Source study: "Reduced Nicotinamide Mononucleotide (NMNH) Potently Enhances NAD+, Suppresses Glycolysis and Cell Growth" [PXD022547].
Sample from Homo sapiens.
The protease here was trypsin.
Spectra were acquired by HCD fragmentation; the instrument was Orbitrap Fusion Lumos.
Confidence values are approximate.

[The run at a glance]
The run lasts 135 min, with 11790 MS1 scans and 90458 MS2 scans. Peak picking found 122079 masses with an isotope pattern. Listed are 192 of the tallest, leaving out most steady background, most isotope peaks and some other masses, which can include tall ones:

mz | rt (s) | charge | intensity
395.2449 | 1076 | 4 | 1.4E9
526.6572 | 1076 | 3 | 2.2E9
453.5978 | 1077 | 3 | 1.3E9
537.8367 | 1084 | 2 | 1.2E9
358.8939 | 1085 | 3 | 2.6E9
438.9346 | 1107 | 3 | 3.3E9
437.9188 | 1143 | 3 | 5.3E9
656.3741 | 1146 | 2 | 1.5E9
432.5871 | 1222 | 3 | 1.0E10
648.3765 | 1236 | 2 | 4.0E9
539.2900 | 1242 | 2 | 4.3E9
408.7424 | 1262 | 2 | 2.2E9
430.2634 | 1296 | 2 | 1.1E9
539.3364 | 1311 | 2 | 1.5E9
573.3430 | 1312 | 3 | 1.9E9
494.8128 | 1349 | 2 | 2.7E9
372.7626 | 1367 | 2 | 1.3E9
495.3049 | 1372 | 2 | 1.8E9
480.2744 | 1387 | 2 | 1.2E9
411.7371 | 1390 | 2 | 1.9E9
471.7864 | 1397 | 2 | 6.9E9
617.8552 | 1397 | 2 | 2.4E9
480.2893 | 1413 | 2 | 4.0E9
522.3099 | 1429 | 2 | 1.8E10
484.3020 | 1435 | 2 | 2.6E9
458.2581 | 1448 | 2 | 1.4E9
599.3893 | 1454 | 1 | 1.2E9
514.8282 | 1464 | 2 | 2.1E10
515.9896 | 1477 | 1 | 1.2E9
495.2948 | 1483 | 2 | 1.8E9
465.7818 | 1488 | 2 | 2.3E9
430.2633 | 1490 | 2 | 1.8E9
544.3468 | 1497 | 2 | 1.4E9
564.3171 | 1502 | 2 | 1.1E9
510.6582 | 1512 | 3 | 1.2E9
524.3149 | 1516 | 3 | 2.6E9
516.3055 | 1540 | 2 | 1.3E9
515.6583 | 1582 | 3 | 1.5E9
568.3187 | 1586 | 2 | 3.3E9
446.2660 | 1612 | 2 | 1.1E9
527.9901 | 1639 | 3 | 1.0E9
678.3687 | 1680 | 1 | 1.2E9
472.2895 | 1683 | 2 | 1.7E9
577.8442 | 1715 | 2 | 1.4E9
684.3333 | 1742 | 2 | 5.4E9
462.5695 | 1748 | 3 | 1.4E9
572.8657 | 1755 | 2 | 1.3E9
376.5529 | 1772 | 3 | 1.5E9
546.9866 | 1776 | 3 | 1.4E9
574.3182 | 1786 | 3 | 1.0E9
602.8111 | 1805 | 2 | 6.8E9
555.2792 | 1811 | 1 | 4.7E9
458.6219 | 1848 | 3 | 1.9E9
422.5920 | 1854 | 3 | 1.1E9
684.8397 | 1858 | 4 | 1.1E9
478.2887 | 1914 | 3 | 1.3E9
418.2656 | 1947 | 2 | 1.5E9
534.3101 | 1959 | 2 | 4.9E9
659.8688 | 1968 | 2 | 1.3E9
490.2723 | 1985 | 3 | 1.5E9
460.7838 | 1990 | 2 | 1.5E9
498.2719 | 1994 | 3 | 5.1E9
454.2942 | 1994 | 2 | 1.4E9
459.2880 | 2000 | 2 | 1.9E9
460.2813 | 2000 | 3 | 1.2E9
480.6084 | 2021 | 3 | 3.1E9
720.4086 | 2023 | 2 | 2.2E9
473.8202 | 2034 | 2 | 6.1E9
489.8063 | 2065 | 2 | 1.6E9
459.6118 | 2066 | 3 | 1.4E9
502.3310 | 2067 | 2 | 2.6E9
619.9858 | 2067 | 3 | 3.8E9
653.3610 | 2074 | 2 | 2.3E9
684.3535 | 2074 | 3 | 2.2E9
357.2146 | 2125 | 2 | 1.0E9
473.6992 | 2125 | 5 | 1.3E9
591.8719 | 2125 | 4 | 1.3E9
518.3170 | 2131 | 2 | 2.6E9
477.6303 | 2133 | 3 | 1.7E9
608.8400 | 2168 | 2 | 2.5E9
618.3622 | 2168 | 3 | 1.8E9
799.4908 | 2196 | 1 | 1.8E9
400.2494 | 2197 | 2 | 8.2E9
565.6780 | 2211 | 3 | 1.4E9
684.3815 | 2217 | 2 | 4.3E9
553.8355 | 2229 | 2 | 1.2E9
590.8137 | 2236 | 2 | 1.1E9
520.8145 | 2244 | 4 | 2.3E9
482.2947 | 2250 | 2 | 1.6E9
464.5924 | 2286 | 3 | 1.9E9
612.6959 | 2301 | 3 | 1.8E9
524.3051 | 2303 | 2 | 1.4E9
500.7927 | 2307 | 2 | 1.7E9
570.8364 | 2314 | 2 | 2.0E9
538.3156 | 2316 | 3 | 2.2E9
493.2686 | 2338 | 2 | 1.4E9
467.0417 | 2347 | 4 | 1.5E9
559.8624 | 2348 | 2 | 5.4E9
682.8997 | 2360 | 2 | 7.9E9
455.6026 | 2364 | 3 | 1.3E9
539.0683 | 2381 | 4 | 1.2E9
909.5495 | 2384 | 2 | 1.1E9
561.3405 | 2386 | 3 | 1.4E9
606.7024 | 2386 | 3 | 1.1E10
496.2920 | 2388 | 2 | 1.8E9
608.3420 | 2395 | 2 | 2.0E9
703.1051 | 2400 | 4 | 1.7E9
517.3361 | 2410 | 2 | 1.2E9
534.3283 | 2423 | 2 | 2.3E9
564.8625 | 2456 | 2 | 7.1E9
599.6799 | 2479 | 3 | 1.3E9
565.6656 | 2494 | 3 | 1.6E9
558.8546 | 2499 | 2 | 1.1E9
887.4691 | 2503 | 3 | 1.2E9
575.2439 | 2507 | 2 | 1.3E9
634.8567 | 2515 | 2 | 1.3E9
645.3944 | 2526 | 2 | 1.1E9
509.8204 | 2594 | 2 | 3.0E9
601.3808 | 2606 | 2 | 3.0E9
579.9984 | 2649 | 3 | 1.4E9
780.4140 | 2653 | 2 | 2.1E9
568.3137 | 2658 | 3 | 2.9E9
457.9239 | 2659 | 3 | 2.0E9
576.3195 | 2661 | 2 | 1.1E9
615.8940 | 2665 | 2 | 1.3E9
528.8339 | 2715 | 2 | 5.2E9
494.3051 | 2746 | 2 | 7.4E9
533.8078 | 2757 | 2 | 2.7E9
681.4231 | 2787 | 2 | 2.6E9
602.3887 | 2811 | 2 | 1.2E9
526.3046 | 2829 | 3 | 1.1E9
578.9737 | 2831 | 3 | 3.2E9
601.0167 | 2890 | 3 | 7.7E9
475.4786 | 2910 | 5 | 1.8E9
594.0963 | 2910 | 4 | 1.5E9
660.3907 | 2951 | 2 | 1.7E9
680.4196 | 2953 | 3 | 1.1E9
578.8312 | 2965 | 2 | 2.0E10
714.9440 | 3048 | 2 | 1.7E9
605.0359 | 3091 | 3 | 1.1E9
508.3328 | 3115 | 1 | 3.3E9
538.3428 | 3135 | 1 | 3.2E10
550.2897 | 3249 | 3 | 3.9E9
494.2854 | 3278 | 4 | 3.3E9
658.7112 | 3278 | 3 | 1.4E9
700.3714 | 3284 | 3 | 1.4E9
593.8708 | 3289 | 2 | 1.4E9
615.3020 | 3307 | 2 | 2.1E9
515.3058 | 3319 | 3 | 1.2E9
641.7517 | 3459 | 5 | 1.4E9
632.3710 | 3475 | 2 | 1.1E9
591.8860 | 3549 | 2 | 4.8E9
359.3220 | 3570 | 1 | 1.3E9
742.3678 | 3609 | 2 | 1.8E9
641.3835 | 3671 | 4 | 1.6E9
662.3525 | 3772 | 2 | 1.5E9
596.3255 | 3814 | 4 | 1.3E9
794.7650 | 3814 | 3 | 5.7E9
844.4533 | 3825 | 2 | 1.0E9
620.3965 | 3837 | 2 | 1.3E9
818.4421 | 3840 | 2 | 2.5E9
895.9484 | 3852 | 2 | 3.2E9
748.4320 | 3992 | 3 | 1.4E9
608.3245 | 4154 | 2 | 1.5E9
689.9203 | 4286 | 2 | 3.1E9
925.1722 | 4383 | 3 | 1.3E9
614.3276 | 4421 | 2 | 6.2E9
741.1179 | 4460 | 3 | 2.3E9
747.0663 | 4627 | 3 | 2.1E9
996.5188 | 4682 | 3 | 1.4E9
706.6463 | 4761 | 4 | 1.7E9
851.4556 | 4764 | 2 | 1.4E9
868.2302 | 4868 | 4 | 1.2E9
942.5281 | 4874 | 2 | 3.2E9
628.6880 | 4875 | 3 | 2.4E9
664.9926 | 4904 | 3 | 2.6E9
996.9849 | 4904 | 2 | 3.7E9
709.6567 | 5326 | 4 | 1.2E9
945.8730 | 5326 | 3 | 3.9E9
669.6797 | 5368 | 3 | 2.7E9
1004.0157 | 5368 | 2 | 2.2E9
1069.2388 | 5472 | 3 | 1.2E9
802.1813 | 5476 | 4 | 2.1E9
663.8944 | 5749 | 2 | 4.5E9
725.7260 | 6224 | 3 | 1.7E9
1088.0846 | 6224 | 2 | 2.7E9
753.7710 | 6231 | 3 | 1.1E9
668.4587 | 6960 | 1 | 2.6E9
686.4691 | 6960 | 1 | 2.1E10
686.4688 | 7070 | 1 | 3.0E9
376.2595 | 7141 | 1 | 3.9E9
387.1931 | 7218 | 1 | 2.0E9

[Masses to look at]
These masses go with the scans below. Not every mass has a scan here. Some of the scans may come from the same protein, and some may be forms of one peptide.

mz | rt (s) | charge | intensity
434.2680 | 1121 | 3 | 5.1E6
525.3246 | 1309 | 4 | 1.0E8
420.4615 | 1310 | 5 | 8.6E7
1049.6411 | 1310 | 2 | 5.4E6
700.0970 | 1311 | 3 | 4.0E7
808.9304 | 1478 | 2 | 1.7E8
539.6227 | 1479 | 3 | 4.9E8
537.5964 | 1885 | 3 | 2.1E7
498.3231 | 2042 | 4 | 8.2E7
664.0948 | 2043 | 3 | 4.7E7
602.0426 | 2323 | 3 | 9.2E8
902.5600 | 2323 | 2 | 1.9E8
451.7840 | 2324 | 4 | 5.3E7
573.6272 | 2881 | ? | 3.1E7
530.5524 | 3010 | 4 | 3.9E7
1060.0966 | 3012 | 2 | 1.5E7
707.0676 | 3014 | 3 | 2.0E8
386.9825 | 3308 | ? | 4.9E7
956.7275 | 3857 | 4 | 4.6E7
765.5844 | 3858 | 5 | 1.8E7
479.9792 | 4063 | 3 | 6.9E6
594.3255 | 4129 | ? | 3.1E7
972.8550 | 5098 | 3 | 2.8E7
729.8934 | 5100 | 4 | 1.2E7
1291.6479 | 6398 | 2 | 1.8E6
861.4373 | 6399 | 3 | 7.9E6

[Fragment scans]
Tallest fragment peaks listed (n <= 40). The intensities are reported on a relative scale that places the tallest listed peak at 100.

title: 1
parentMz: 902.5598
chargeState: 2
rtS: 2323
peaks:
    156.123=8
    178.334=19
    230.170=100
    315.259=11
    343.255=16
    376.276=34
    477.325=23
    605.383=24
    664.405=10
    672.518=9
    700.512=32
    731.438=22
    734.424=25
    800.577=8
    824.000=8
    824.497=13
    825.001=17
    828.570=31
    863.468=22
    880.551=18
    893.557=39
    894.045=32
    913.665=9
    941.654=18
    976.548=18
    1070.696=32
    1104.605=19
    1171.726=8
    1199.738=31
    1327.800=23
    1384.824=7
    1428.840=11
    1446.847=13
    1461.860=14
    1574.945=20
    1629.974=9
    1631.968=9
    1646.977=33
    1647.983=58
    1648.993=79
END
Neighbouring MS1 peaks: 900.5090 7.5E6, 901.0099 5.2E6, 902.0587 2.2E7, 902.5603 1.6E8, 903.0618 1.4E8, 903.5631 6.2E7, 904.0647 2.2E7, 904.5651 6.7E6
Putative peptide: (+229.16)-LK(+229.16)QIEEQTK(+229.16) (confidence 99%)
Source protein: Moesin (MSN, P26038)
Peak identities:
230.170,cleaved tag
315.259,a1
343.255,b1
376.276,y1
477.325,y2
605.383,y3
664.405,b7(2+)
672.518,a2
700.512,b2
731.438,y8(2+)
734.424,y4
800.577,a3
828.570,b3
863.468,y5
893.557,precursor-H2O(2+)
894.045,precursor-NH3(2+)
913.665,a4
941.654,b4
976.548,y6
1070.696,b5
1104.605,y7
1199.738,b6
1327.800,b7
1428.840,b8
1461.860,y8

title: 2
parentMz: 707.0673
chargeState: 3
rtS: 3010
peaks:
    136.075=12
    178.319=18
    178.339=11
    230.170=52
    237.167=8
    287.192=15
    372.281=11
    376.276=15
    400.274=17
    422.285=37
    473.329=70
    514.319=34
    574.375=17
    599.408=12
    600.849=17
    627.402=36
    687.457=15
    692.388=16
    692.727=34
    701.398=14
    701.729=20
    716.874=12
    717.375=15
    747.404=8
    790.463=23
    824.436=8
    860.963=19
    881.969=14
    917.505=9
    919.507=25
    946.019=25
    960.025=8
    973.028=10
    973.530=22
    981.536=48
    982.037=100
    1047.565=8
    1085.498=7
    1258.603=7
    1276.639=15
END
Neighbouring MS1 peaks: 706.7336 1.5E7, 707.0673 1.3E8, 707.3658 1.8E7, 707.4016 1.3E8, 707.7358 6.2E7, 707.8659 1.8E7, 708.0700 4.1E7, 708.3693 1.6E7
Putative peptide: (+229.16)-GLNIYEQNDRLTPK(+229.16) (confidence 99%)
Source protein: Moesin (MSN, P26038)
Peak identities:
136.075,Imm-Y
230.170,cleaved tag
237.167,y2(2+)
287.192,b1
372.281,a2
376.276,y1
400.274,b2
422.285,y5(2+)
473.329,y2
514.319,b3
574.375,y3
599.408,a4
600.849,y8(2+)
627.402,b4
687.457,y4
701.398,precursor-NH3(3+)
701.729,precursor-NH3(3+) 13C
716.874,b10(2+)
717.375,b10(2+) 13C
790.463,b5
919.507,b6
1047.565,b7
1276.639,b9

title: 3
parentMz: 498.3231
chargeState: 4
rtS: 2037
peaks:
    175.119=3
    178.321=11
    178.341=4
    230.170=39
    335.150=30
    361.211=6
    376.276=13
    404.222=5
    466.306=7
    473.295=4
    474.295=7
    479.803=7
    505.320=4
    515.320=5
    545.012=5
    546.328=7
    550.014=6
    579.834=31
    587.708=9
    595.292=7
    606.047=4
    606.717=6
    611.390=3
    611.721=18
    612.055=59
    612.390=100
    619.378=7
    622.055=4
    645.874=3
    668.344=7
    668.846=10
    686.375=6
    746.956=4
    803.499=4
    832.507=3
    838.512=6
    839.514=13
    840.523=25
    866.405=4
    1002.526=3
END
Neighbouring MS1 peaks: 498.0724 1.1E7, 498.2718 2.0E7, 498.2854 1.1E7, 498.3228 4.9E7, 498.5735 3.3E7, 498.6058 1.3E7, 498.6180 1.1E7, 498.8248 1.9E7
Putative peptide: (+229.16)-IK(+229.16)EEAVK(+229.16)EK(+229.16) (confidence 90%)
Source protein: Ribosomal L1 domain-containing protein 1 (RSL1D1, O76021)
Peak identities:
230.170,cleaved tag
376.276,y1
479.803,b4(2+)
505.320,y2
515.320,b5(2+)
550.014,y8(3+)

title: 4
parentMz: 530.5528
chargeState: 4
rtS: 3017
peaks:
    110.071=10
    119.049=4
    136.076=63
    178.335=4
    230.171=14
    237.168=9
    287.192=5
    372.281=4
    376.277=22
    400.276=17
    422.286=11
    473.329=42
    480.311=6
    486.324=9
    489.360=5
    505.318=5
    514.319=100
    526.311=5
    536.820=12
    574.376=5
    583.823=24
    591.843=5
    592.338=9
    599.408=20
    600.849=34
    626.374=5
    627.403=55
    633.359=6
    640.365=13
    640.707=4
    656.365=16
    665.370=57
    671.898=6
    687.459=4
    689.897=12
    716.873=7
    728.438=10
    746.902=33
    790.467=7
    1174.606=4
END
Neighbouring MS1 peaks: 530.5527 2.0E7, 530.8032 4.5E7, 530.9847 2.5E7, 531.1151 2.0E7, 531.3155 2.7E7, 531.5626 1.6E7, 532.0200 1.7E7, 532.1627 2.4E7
The same neutral mass as scan 2, in a different charge state and at about the same time. Shared peaks include scan 2's b10(2+), y1, y2, y2(2+), y3, y4, y5(2+) and y8(2+).
Putative peptide: (+229.16)-GLNIYEQNDRLTPK(+229.16) (confidence 99%)
Source protein: Moesin (MSN, P26038)
Peak identities:
136.076,Imm-Y
230.171,cleaved tag
237.168,y2(2+)
287.192,b1
372.281,a2
376.277,y1
400.276,b2
422.286,y5(2+)
473.329,y2
486.324,a3
514.319,b3
536.820,y7(2+)
574.376,y3
591.843,y8-H2O(2+)
592.338,y8-NH3(2+)
599.408,a4
600.849,y8(2+)
627.403,b4
656.365,y9-H2O(2+)
665.370,y9(2+)
687.459,y4
716.873,b10(2+)
746.902,y10(2+)
790.467,b5

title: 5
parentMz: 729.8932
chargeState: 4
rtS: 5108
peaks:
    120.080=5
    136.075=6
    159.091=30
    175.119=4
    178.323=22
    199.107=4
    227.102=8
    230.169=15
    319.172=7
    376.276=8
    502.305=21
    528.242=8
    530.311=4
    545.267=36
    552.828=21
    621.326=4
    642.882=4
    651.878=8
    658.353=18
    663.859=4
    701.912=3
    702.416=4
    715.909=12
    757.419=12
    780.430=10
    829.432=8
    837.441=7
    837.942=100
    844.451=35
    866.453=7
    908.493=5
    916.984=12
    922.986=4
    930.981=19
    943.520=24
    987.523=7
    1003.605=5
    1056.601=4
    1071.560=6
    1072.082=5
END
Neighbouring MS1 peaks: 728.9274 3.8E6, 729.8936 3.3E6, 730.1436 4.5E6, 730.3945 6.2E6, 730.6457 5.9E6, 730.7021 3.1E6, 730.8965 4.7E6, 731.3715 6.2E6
Putative peptide: (+229.16)-MGLK(+229.16)DTPTQEDWLVSVLPEGSR (confidence 99%)
Source protein: Xaa-Pro aminopeptidase 1 (XPNPEP1, Q9NQW7)
Peak identities:
159.091,Imm-W
175.119,y1
199.107,int TP
227.102,int PE
230.169,cleaved tag
319.172,y3
502.305,b5(2+)
528.242,y5-NH3
545.267,y5
552.828,b6(2+)
651.878,b8(2+)
658.353,y6
715.909,b9(2+)
757.419,y7
780.430,b10(2+)
829.432,b11-NH3(2+)
837.942,b11(2+)
844.451,y8
930.981,b12(2+)
943.520,y9
987.523,b13(2+)
1003.605,b5
1056.601,y10
1071.560,b15-H2O(2+)

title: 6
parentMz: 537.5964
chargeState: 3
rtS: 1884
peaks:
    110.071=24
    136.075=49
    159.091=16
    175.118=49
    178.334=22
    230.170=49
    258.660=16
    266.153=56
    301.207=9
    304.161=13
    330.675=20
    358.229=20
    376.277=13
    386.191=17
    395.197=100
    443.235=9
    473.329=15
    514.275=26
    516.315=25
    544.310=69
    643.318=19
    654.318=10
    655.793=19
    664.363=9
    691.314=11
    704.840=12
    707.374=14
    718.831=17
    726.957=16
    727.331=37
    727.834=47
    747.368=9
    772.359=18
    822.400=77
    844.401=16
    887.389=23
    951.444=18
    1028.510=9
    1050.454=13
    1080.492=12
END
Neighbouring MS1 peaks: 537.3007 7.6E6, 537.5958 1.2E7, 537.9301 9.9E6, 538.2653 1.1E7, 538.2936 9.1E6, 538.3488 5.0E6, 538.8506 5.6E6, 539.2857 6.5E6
Putative peptide: (+229.16)-AGWYDEEARER (confidence 99%)
Source protein: E3 ubiquitin-protein ligase TRIM56 (TRIM56, Q9BRZ2)
Peak identities:
136.075,Imm-Y
159.091,Imm-W
175.118,y1
230.170,cleaved tag
266.153,y4(2+)
301.207,b1
304.161,y2
330.675,y5(2+)
358.229,b2
386.191,y6-H2O(2+)
395.197,y6(2+)
443.235,y3-NH3
514.275,y4-NH3
516.315,a3
544.310,b3
643.318,y5-NH3
654.318,b9(2+)
655.793,y10(2+)
707.374,b4
718.831,b10(2+)
772.359,y6-NH3
822.400,b5
887.389,y7-NH3
951.444,b6
1050.454,y8-NH3
1080.492,b7

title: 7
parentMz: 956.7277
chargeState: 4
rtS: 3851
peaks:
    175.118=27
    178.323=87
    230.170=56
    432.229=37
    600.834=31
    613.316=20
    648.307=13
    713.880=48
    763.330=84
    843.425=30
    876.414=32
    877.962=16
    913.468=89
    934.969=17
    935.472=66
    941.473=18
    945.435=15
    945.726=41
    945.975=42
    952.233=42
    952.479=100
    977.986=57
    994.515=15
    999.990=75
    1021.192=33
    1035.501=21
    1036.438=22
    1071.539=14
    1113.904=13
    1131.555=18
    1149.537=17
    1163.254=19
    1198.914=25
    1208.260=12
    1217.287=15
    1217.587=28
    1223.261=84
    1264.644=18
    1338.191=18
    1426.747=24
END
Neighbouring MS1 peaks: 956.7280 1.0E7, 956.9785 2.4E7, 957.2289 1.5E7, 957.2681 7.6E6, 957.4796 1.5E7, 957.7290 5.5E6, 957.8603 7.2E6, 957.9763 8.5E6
Putative peptide: (+229.16)-SDSEDIC(+57.02)LFTK(+229.16)DEPNSTPEK(+229.16)TEQFYR (confidence 99%)
Source protein: Ribosomal L1 domain-containing protein 1 (RSL1D1, O76021)
Peak identities:
175.118,y1
230.170,cleaved tag
432.229,b2
600.834,y7(2+)
613.316,y4
648.307,b4
713.880,y9(2+)
763.330,b5
843.425,y17(3+)
876.414,b6
877.962,b11(2+)
913.468,y13(2+)
935.472,b12(2+)
952.233,precursor-H2O(4+)
952.479,precursor-NH3(4+)
977.986,y14(2+)
994.515,b20(3+)
999.990,b13(2+)
1021.192,y21(3+)
1035.501,y15(2+)
1036.438,b7
1113.904,b23(3+)
1131.555,y24(3+)
1149.537,b8
1217.287,b25(3+)
1264.644,y17(2+)
1338.191,y18(2+)
1426.747,y9

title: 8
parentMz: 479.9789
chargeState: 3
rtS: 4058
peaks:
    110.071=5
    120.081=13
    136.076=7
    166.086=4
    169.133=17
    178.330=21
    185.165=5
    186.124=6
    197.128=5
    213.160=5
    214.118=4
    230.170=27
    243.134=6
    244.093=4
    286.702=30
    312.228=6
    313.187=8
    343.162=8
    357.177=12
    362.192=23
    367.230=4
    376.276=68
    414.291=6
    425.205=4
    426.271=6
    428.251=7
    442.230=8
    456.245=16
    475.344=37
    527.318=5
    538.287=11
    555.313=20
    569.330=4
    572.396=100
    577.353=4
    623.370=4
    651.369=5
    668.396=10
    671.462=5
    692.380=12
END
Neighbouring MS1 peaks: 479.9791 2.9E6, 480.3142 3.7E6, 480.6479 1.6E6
Putative peptide: IENVVLVVPVK(+229.16) (confidence 99%)
Source protein: Xaa-Pro aminopeptidase 1 (XPNPEP1, Q9NQW7)
Peak identities:
169.133,int VP-CO
185.165,int VL-CO
186.124,int NV-CO
197.128,int VP
213.160,int VL
214.118,int NV
230.170,cleaved tag
243.134,b2
244.093,int EN
286.702,y3(2+)
312.228,int VVL
313.187,int NVV
343.162,int ENV
357.177,b3
376.276,y1
426.271,int NVVL
428.251,a4
442.230,int ENVV
456.245,b4
475.344,y2
527.318,a5
538.287,b5-NH3
555.313,b5
572.396,y3
651.369,b6-NH3
668.396,b6
671.462,y4

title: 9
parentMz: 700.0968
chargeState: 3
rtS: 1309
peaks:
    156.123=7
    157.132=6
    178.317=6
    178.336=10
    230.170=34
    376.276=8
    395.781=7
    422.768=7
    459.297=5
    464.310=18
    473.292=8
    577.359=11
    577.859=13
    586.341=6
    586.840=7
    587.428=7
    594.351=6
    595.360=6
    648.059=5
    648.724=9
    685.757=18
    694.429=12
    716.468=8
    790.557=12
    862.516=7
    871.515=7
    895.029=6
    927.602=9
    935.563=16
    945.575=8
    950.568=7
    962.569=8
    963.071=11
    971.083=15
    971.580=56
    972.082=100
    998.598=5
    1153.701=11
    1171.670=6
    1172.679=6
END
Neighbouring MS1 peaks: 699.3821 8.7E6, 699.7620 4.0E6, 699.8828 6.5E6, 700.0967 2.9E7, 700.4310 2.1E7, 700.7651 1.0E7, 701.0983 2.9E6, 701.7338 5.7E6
Putative peptide: (+229.16)-K(+229.16)EQTPEHGK(+229.16)K(+229.16) (confidence 99%)
Source protein: Ribosomal L1 domain-containing protein 1 (RSL1D1, O76021)
Peak identities:
230.170,cleaved tag
376.276,y1
395.781,y3(2+)
422.768,b3(2+)
464.310,y4(2+)
473.292,b4(2+)
577.359,y6(2+)
577.859,y6(2+) 13C
586.341,b6(2+)
586.840,b6(2+) 13C
587.428,b1
716.468,b2
790.557,y3
945.575,b4
1153.701,y6
1171.670,b6
1172.679,b6 13C

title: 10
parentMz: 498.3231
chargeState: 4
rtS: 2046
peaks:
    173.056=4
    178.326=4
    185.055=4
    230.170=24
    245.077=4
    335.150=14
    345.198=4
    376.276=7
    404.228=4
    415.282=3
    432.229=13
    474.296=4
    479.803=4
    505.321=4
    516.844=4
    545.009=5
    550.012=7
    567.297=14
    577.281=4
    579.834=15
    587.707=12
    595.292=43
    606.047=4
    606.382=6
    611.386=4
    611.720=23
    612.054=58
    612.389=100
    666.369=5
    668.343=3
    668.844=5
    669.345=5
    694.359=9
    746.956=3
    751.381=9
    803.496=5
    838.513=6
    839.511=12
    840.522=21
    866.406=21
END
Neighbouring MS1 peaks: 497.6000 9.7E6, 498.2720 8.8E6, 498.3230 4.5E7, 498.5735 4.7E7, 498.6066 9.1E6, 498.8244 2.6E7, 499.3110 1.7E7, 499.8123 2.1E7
Same precursor as scan 3 and at about the same time. The peaks in common include scan 3's b4(2+), y1, y2 and y8(3+).
Putative peptide: (+229.16)-IK(+229.16)EEAVK(+229.16)EK(+229.16) (confidence 90%)
Source protein: Ribosomal L1 domain-containing protein 1 (RSL1D1, O76021)
Peak identities:
230.170,cleaved tag
376.276,y1
415.282,b3(2+)
479.803,b4(2+)
505.321,y2
516.844,y5(2+)
550.012,y8(3+)

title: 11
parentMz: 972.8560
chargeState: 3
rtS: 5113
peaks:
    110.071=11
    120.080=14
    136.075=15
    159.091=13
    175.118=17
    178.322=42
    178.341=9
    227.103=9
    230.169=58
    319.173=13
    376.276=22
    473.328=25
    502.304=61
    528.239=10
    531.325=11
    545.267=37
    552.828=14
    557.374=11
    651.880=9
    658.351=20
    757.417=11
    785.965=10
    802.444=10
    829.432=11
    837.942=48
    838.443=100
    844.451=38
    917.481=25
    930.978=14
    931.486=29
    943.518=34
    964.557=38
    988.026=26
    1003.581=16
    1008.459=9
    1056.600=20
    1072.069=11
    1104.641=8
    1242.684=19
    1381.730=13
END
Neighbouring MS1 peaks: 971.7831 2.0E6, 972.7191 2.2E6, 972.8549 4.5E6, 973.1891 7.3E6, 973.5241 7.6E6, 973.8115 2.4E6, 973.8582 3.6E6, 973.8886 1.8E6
The same neutral mass as scan 5, at another charge and at about the same time. Shared peaks include scan 5's y1, y3, y5, y6, y7, y8, y9 and y10.
Putative peptide: (+229.16)-MGLK(+229.16)DTPTQEDWLVSVLPEGSR (confidence 99%)
Source protein: Xaa-Pro aminopeptidase 1 (XPNPEP1, Q9NQW7)
Peak identities:
159.091,Imm-W
175.118,y1
227.103,int PE
230.169,cleaved tag
319.173,y3
502.304,b5(2+)
528.239,y5-NH3
531.325,b3
545.267,y5
552.828,b6(2+)
651.880,b8(2+)
658.351,y6
757.417,y7
829.432,b11-NH3(2+)
837.942,b11(2+)
844.451,y8
930.978,b12(2+)
931.486,b12(2+) 13C
943.518,y9
1003.581,b5
1056.600,y10
1072.069,b15-NH3(2+)
1104.641,b6
1242.684,y11

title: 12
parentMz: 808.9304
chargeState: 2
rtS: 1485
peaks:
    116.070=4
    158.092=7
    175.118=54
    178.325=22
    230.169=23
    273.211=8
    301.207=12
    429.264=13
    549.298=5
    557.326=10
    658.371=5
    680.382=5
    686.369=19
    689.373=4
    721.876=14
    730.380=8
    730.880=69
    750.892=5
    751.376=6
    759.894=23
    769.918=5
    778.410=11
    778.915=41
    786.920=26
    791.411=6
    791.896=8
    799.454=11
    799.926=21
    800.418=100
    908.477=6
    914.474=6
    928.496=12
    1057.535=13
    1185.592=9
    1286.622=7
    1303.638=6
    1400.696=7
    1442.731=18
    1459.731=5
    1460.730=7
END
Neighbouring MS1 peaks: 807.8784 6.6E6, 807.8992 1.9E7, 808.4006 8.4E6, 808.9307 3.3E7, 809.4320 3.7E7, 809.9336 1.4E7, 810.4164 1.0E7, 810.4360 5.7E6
Putative peptide: (+229.16)-AQQELEEQTRR (confidence 99%)
Source protein: Moesin (MSN, P26038)
Peak identities:
158.092,y1-NH3
175.118,y1
230.169,cleaved tag
273.211,a1
301.207,b1
429.264,b2
557.326,b3
658.371,a4
686.369,b4
689.373,y5
721.876,b10(2+)
799.454,b5
799.926,precursor-H2O(2+)
800.418,precursor-NH3(2+)
914.474,y7-NH3
928.496,b6
1057.535,b7
1185.592,b8
1286.622,b9
1442.731,b10

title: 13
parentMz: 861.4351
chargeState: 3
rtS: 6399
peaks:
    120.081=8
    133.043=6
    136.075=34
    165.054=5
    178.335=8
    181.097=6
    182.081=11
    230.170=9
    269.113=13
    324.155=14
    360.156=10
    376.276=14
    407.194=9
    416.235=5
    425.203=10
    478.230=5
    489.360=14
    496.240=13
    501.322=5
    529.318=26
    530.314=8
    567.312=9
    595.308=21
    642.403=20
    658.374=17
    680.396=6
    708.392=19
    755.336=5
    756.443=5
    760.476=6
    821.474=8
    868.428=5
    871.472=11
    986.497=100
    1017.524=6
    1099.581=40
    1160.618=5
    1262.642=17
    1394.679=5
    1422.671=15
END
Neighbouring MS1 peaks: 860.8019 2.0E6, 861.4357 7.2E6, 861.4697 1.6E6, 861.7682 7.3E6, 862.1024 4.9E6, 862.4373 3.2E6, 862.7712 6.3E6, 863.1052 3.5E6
Putative peptide: (+229.16)-EGILNDDIYC(+57.02)PPETAVLLASY (confidence 99%)
Source protein: Moesin (MSN, P26038)
Peak identities:
133.043,Imm-C(cam)
136.075,Imm-Y
182.081,y1
230.170,cleaved tag
269.113,y2
324.155,int PPE
416.235,b2
425.203,int PPET
496.240,int PPETA
501.322,a3
529.318,b3
595.308,int PPETAV
642.403,b4
756.443,b5
871.472,b6
986.497,b7
1099.581,b8
1160.618,y11
1262.642,b9
1394.679,a10
1422.671,b10

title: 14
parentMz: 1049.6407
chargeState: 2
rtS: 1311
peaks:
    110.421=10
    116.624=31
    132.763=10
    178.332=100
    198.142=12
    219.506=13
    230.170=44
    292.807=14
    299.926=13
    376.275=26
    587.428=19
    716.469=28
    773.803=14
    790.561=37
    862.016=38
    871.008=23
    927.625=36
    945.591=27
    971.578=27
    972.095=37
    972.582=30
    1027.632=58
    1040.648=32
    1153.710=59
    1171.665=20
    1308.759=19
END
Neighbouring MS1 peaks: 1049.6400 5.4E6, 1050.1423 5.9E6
The same neutral mass as scan 9, at another charge and at about the same time. Recurring here: scan 9's b1, b2, b4, b6, y1, y3 and y6.
Putative peptide: (+229.16)-K(+229.16)EQTPEHGK(+229.16)K(+229.16) (confidence 99%)
Source protein: Ribosomal L1 domain-containing protein 1 (RSL1D1, O76021)
Peak identities:
230.170,cleaved tag
376.275,y1
587.428,b1
716.469,b2
790.561,y3
862.016,b9(2+)
927.625,y4
945.591,b4
1040.648,precursor-H2O(2+)
1153.710,y6
1171.665,b6

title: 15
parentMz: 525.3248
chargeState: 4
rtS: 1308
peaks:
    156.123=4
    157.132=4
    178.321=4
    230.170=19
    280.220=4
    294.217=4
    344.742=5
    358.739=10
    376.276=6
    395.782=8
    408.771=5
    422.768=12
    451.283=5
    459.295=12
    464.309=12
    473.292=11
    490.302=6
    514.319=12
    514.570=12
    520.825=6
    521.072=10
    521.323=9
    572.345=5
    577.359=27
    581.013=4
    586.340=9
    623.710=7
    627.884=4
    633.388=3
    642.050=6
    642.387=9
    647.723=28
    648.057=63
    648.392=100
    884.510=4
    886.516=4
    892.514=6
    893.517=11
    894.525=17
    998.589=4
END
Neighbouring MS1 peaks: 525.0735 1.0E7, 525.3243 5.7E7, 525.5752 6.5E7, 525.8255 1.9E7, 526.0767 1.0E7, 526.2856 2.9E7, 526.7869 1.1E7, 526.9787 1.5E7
The same neutral mass as scan 9, at another charge and at about the same time. Shared peaks include scan 9's b3(2+), b4(2+), b6(2+), y1, y3(2+), y4(2+) and y6(2+).
Putative peptide: (+229.16)-K(+229.16)EQTPEHGK(+229.16)K(+229.16) (confidence 99%)
Source protein: Ribosomal L1 domain-containing protein 1 (RSL1D1, O76021)
Peak identities:
230.170,cleaved tag
294.217,b1(2+)
358.739,b2(2+)
376.276,y1
395.782,y3(2+)
422.768,b3(2+)
464.309,y4(2+)
473.292,b4(2+)
520.825,precursor-H2O(4+)
521.072,precursor-NH3(4+)
521.323,precursor-NH3(4+) 13C
577.359,y6(2+)
586.340,b6(2+)
627.884,y7(2+)

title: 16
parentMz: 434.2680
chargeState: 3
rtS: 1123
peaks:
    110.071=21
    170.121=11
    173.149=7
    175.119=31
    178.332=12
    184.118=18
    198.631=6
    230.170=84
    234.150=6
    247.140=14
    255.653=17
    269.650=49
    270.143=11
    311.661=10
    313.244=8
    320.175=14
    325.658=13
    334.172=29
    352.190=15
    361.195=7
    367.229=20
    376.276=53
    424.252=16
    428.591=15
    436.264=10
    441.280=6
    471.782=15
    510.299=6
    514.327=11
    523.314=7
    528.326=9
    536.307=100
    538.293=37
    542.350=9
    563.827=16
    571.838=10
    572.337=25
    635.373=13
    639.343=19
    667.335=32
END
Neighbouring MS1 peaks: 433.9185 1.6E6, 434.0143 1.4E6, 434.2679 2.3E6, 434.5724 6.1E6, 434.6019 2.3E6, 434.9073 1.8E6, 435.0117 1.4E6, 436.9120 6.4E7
Putative peptide: RVEK(+229.16)EALAR (confidence 80%)
Source protein: E3 ubiquitin-protein ligase TRIM56 (TRIM56, Q9BRZ2), if the peptide is right
Peak identities:
175.119,y1
230.170,cleaved tag
428.591,precursor-NH3(3+)
436.264,b5(2+)
471.782,b6(2+)
523.314,y7(2+)
528.326,b7(2+)

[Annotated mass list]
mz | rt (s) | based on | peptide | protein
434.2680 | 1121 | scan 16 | RVEK(+229.16)EALAR (uncertain) | TRIM56, if the peptide is right
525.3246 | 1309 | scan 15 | (+229.16)-K(+229.16)EQTPEHGK(+229.16)K(+229.16) | RSL1D1
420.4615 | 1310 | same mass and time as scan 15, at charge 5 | (+229.16)-K(+229.16)EQTPEHGK(+229.16)K(+229.16) | RSL1D1
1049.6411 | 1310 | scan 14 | (+229.16)-K(+229.16)EQTPEHGK(+229.16)K(+229.16) | RSL1D1
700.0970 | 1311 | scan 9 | (+229.16)-K(+229.16)EQTPEHGK(+229.16)K(+229.16) | RSL1D1
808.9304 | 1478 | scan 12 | (+229.16)-AQQELEEQTRR | MSN
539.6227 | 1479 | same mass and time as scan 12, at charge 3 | (+229.16)-AQQELEEQTRR | MSN
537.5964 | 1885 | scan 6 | (+229.16)-AGWYDEEARER | TRIM56
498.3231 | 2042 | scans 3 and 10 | (+229.16)-IK(+229.16)EEAVK(+229.16)EK(+229.16) | RSL1D1
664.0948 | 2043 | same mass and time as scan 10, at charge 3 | (+229.16)-IK(+229.16)EEAVK(+229.16)EK(+229.16) | RSL1D1
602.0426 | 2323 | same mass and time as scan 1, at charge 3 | (+229.16)-LK(+229.16)QIEEQTK(+229.16) | MSN
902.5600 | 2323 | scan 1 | (+229.16)-LK(+229.16)QIEEQTK(+229.16) | MSN
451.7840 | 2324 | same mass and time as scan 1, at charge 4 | (+229.16)-LK(+229.16)QIEEQTK(+229.16) | MSN
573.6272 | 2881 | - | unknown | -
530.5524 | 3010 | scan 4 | (+229.16)-GLNIYEQNDRLTPK(+229.16) | MSN
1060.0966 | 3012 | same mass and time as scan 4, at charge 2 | (+229.16)-GLNIYEQNDRLTPK(+229.16) | MSN
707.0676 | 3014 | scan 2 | (+229.16)-GLNIYEQNDRLTPK(+229.16) | MSN
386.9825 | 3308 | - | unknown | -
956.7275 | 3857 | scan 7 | (+229.16)-SDSEDIC(+57.02)LFTK(+229.16)DEPNSTPEK(+229.16)TEQFYR | RSL1D1
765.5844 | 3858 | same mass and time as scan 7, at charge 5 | (+229.16)-SDSEDIC(+57.02)LFTK(+229.16)DEPNSTPEK(+229.16)TEQFYR | RSL1D1
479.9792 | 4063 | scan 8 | IENVVLVVPVK(+229.16) | XPNPEP1
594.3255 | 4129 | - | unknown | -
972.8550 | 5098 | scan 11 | (+229.16)-MGLK(+229.16)DTPTQEDWLVSVLPEGSR | XPNPEP1
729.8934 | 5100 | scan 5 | (+229.16)-MGLK(+229.16)DTPTQEDWLVSVLPEGSR | XPNPEP1
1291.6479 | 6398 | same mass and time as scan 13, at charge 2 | (+229.16)-EGILNDDIYC(+57.02)PPETAVLLASY | MSN
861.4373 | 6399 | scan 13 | (+229.16)-EGILNDDIYC(+57.02)PPETAVLLASY | MSN

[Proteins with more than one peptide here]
- Scans 1, 2, 4, 12 and 13: 4 peptides of Moesin (MSN, P26038). These scans cover residues 108-128, 224-237, 351-359 and 361-371 of its 577 residues.
- Scans 3, 7, 9, 10, 14 and 15: 3 peptides of Ribosomal L1 domain-containing protein 1 (RSL1D1, O76021). These scans cover residues 90-115, 337-346 and 434-442 of its 490 residues.
- Scans 5, 8 and 11: 2 peptides of Xaa-Pro aminopeptidase 1 (XPNPEP1, Q9NQW7). These scans cover residues 95-116 and 536-546 of its 623 residues.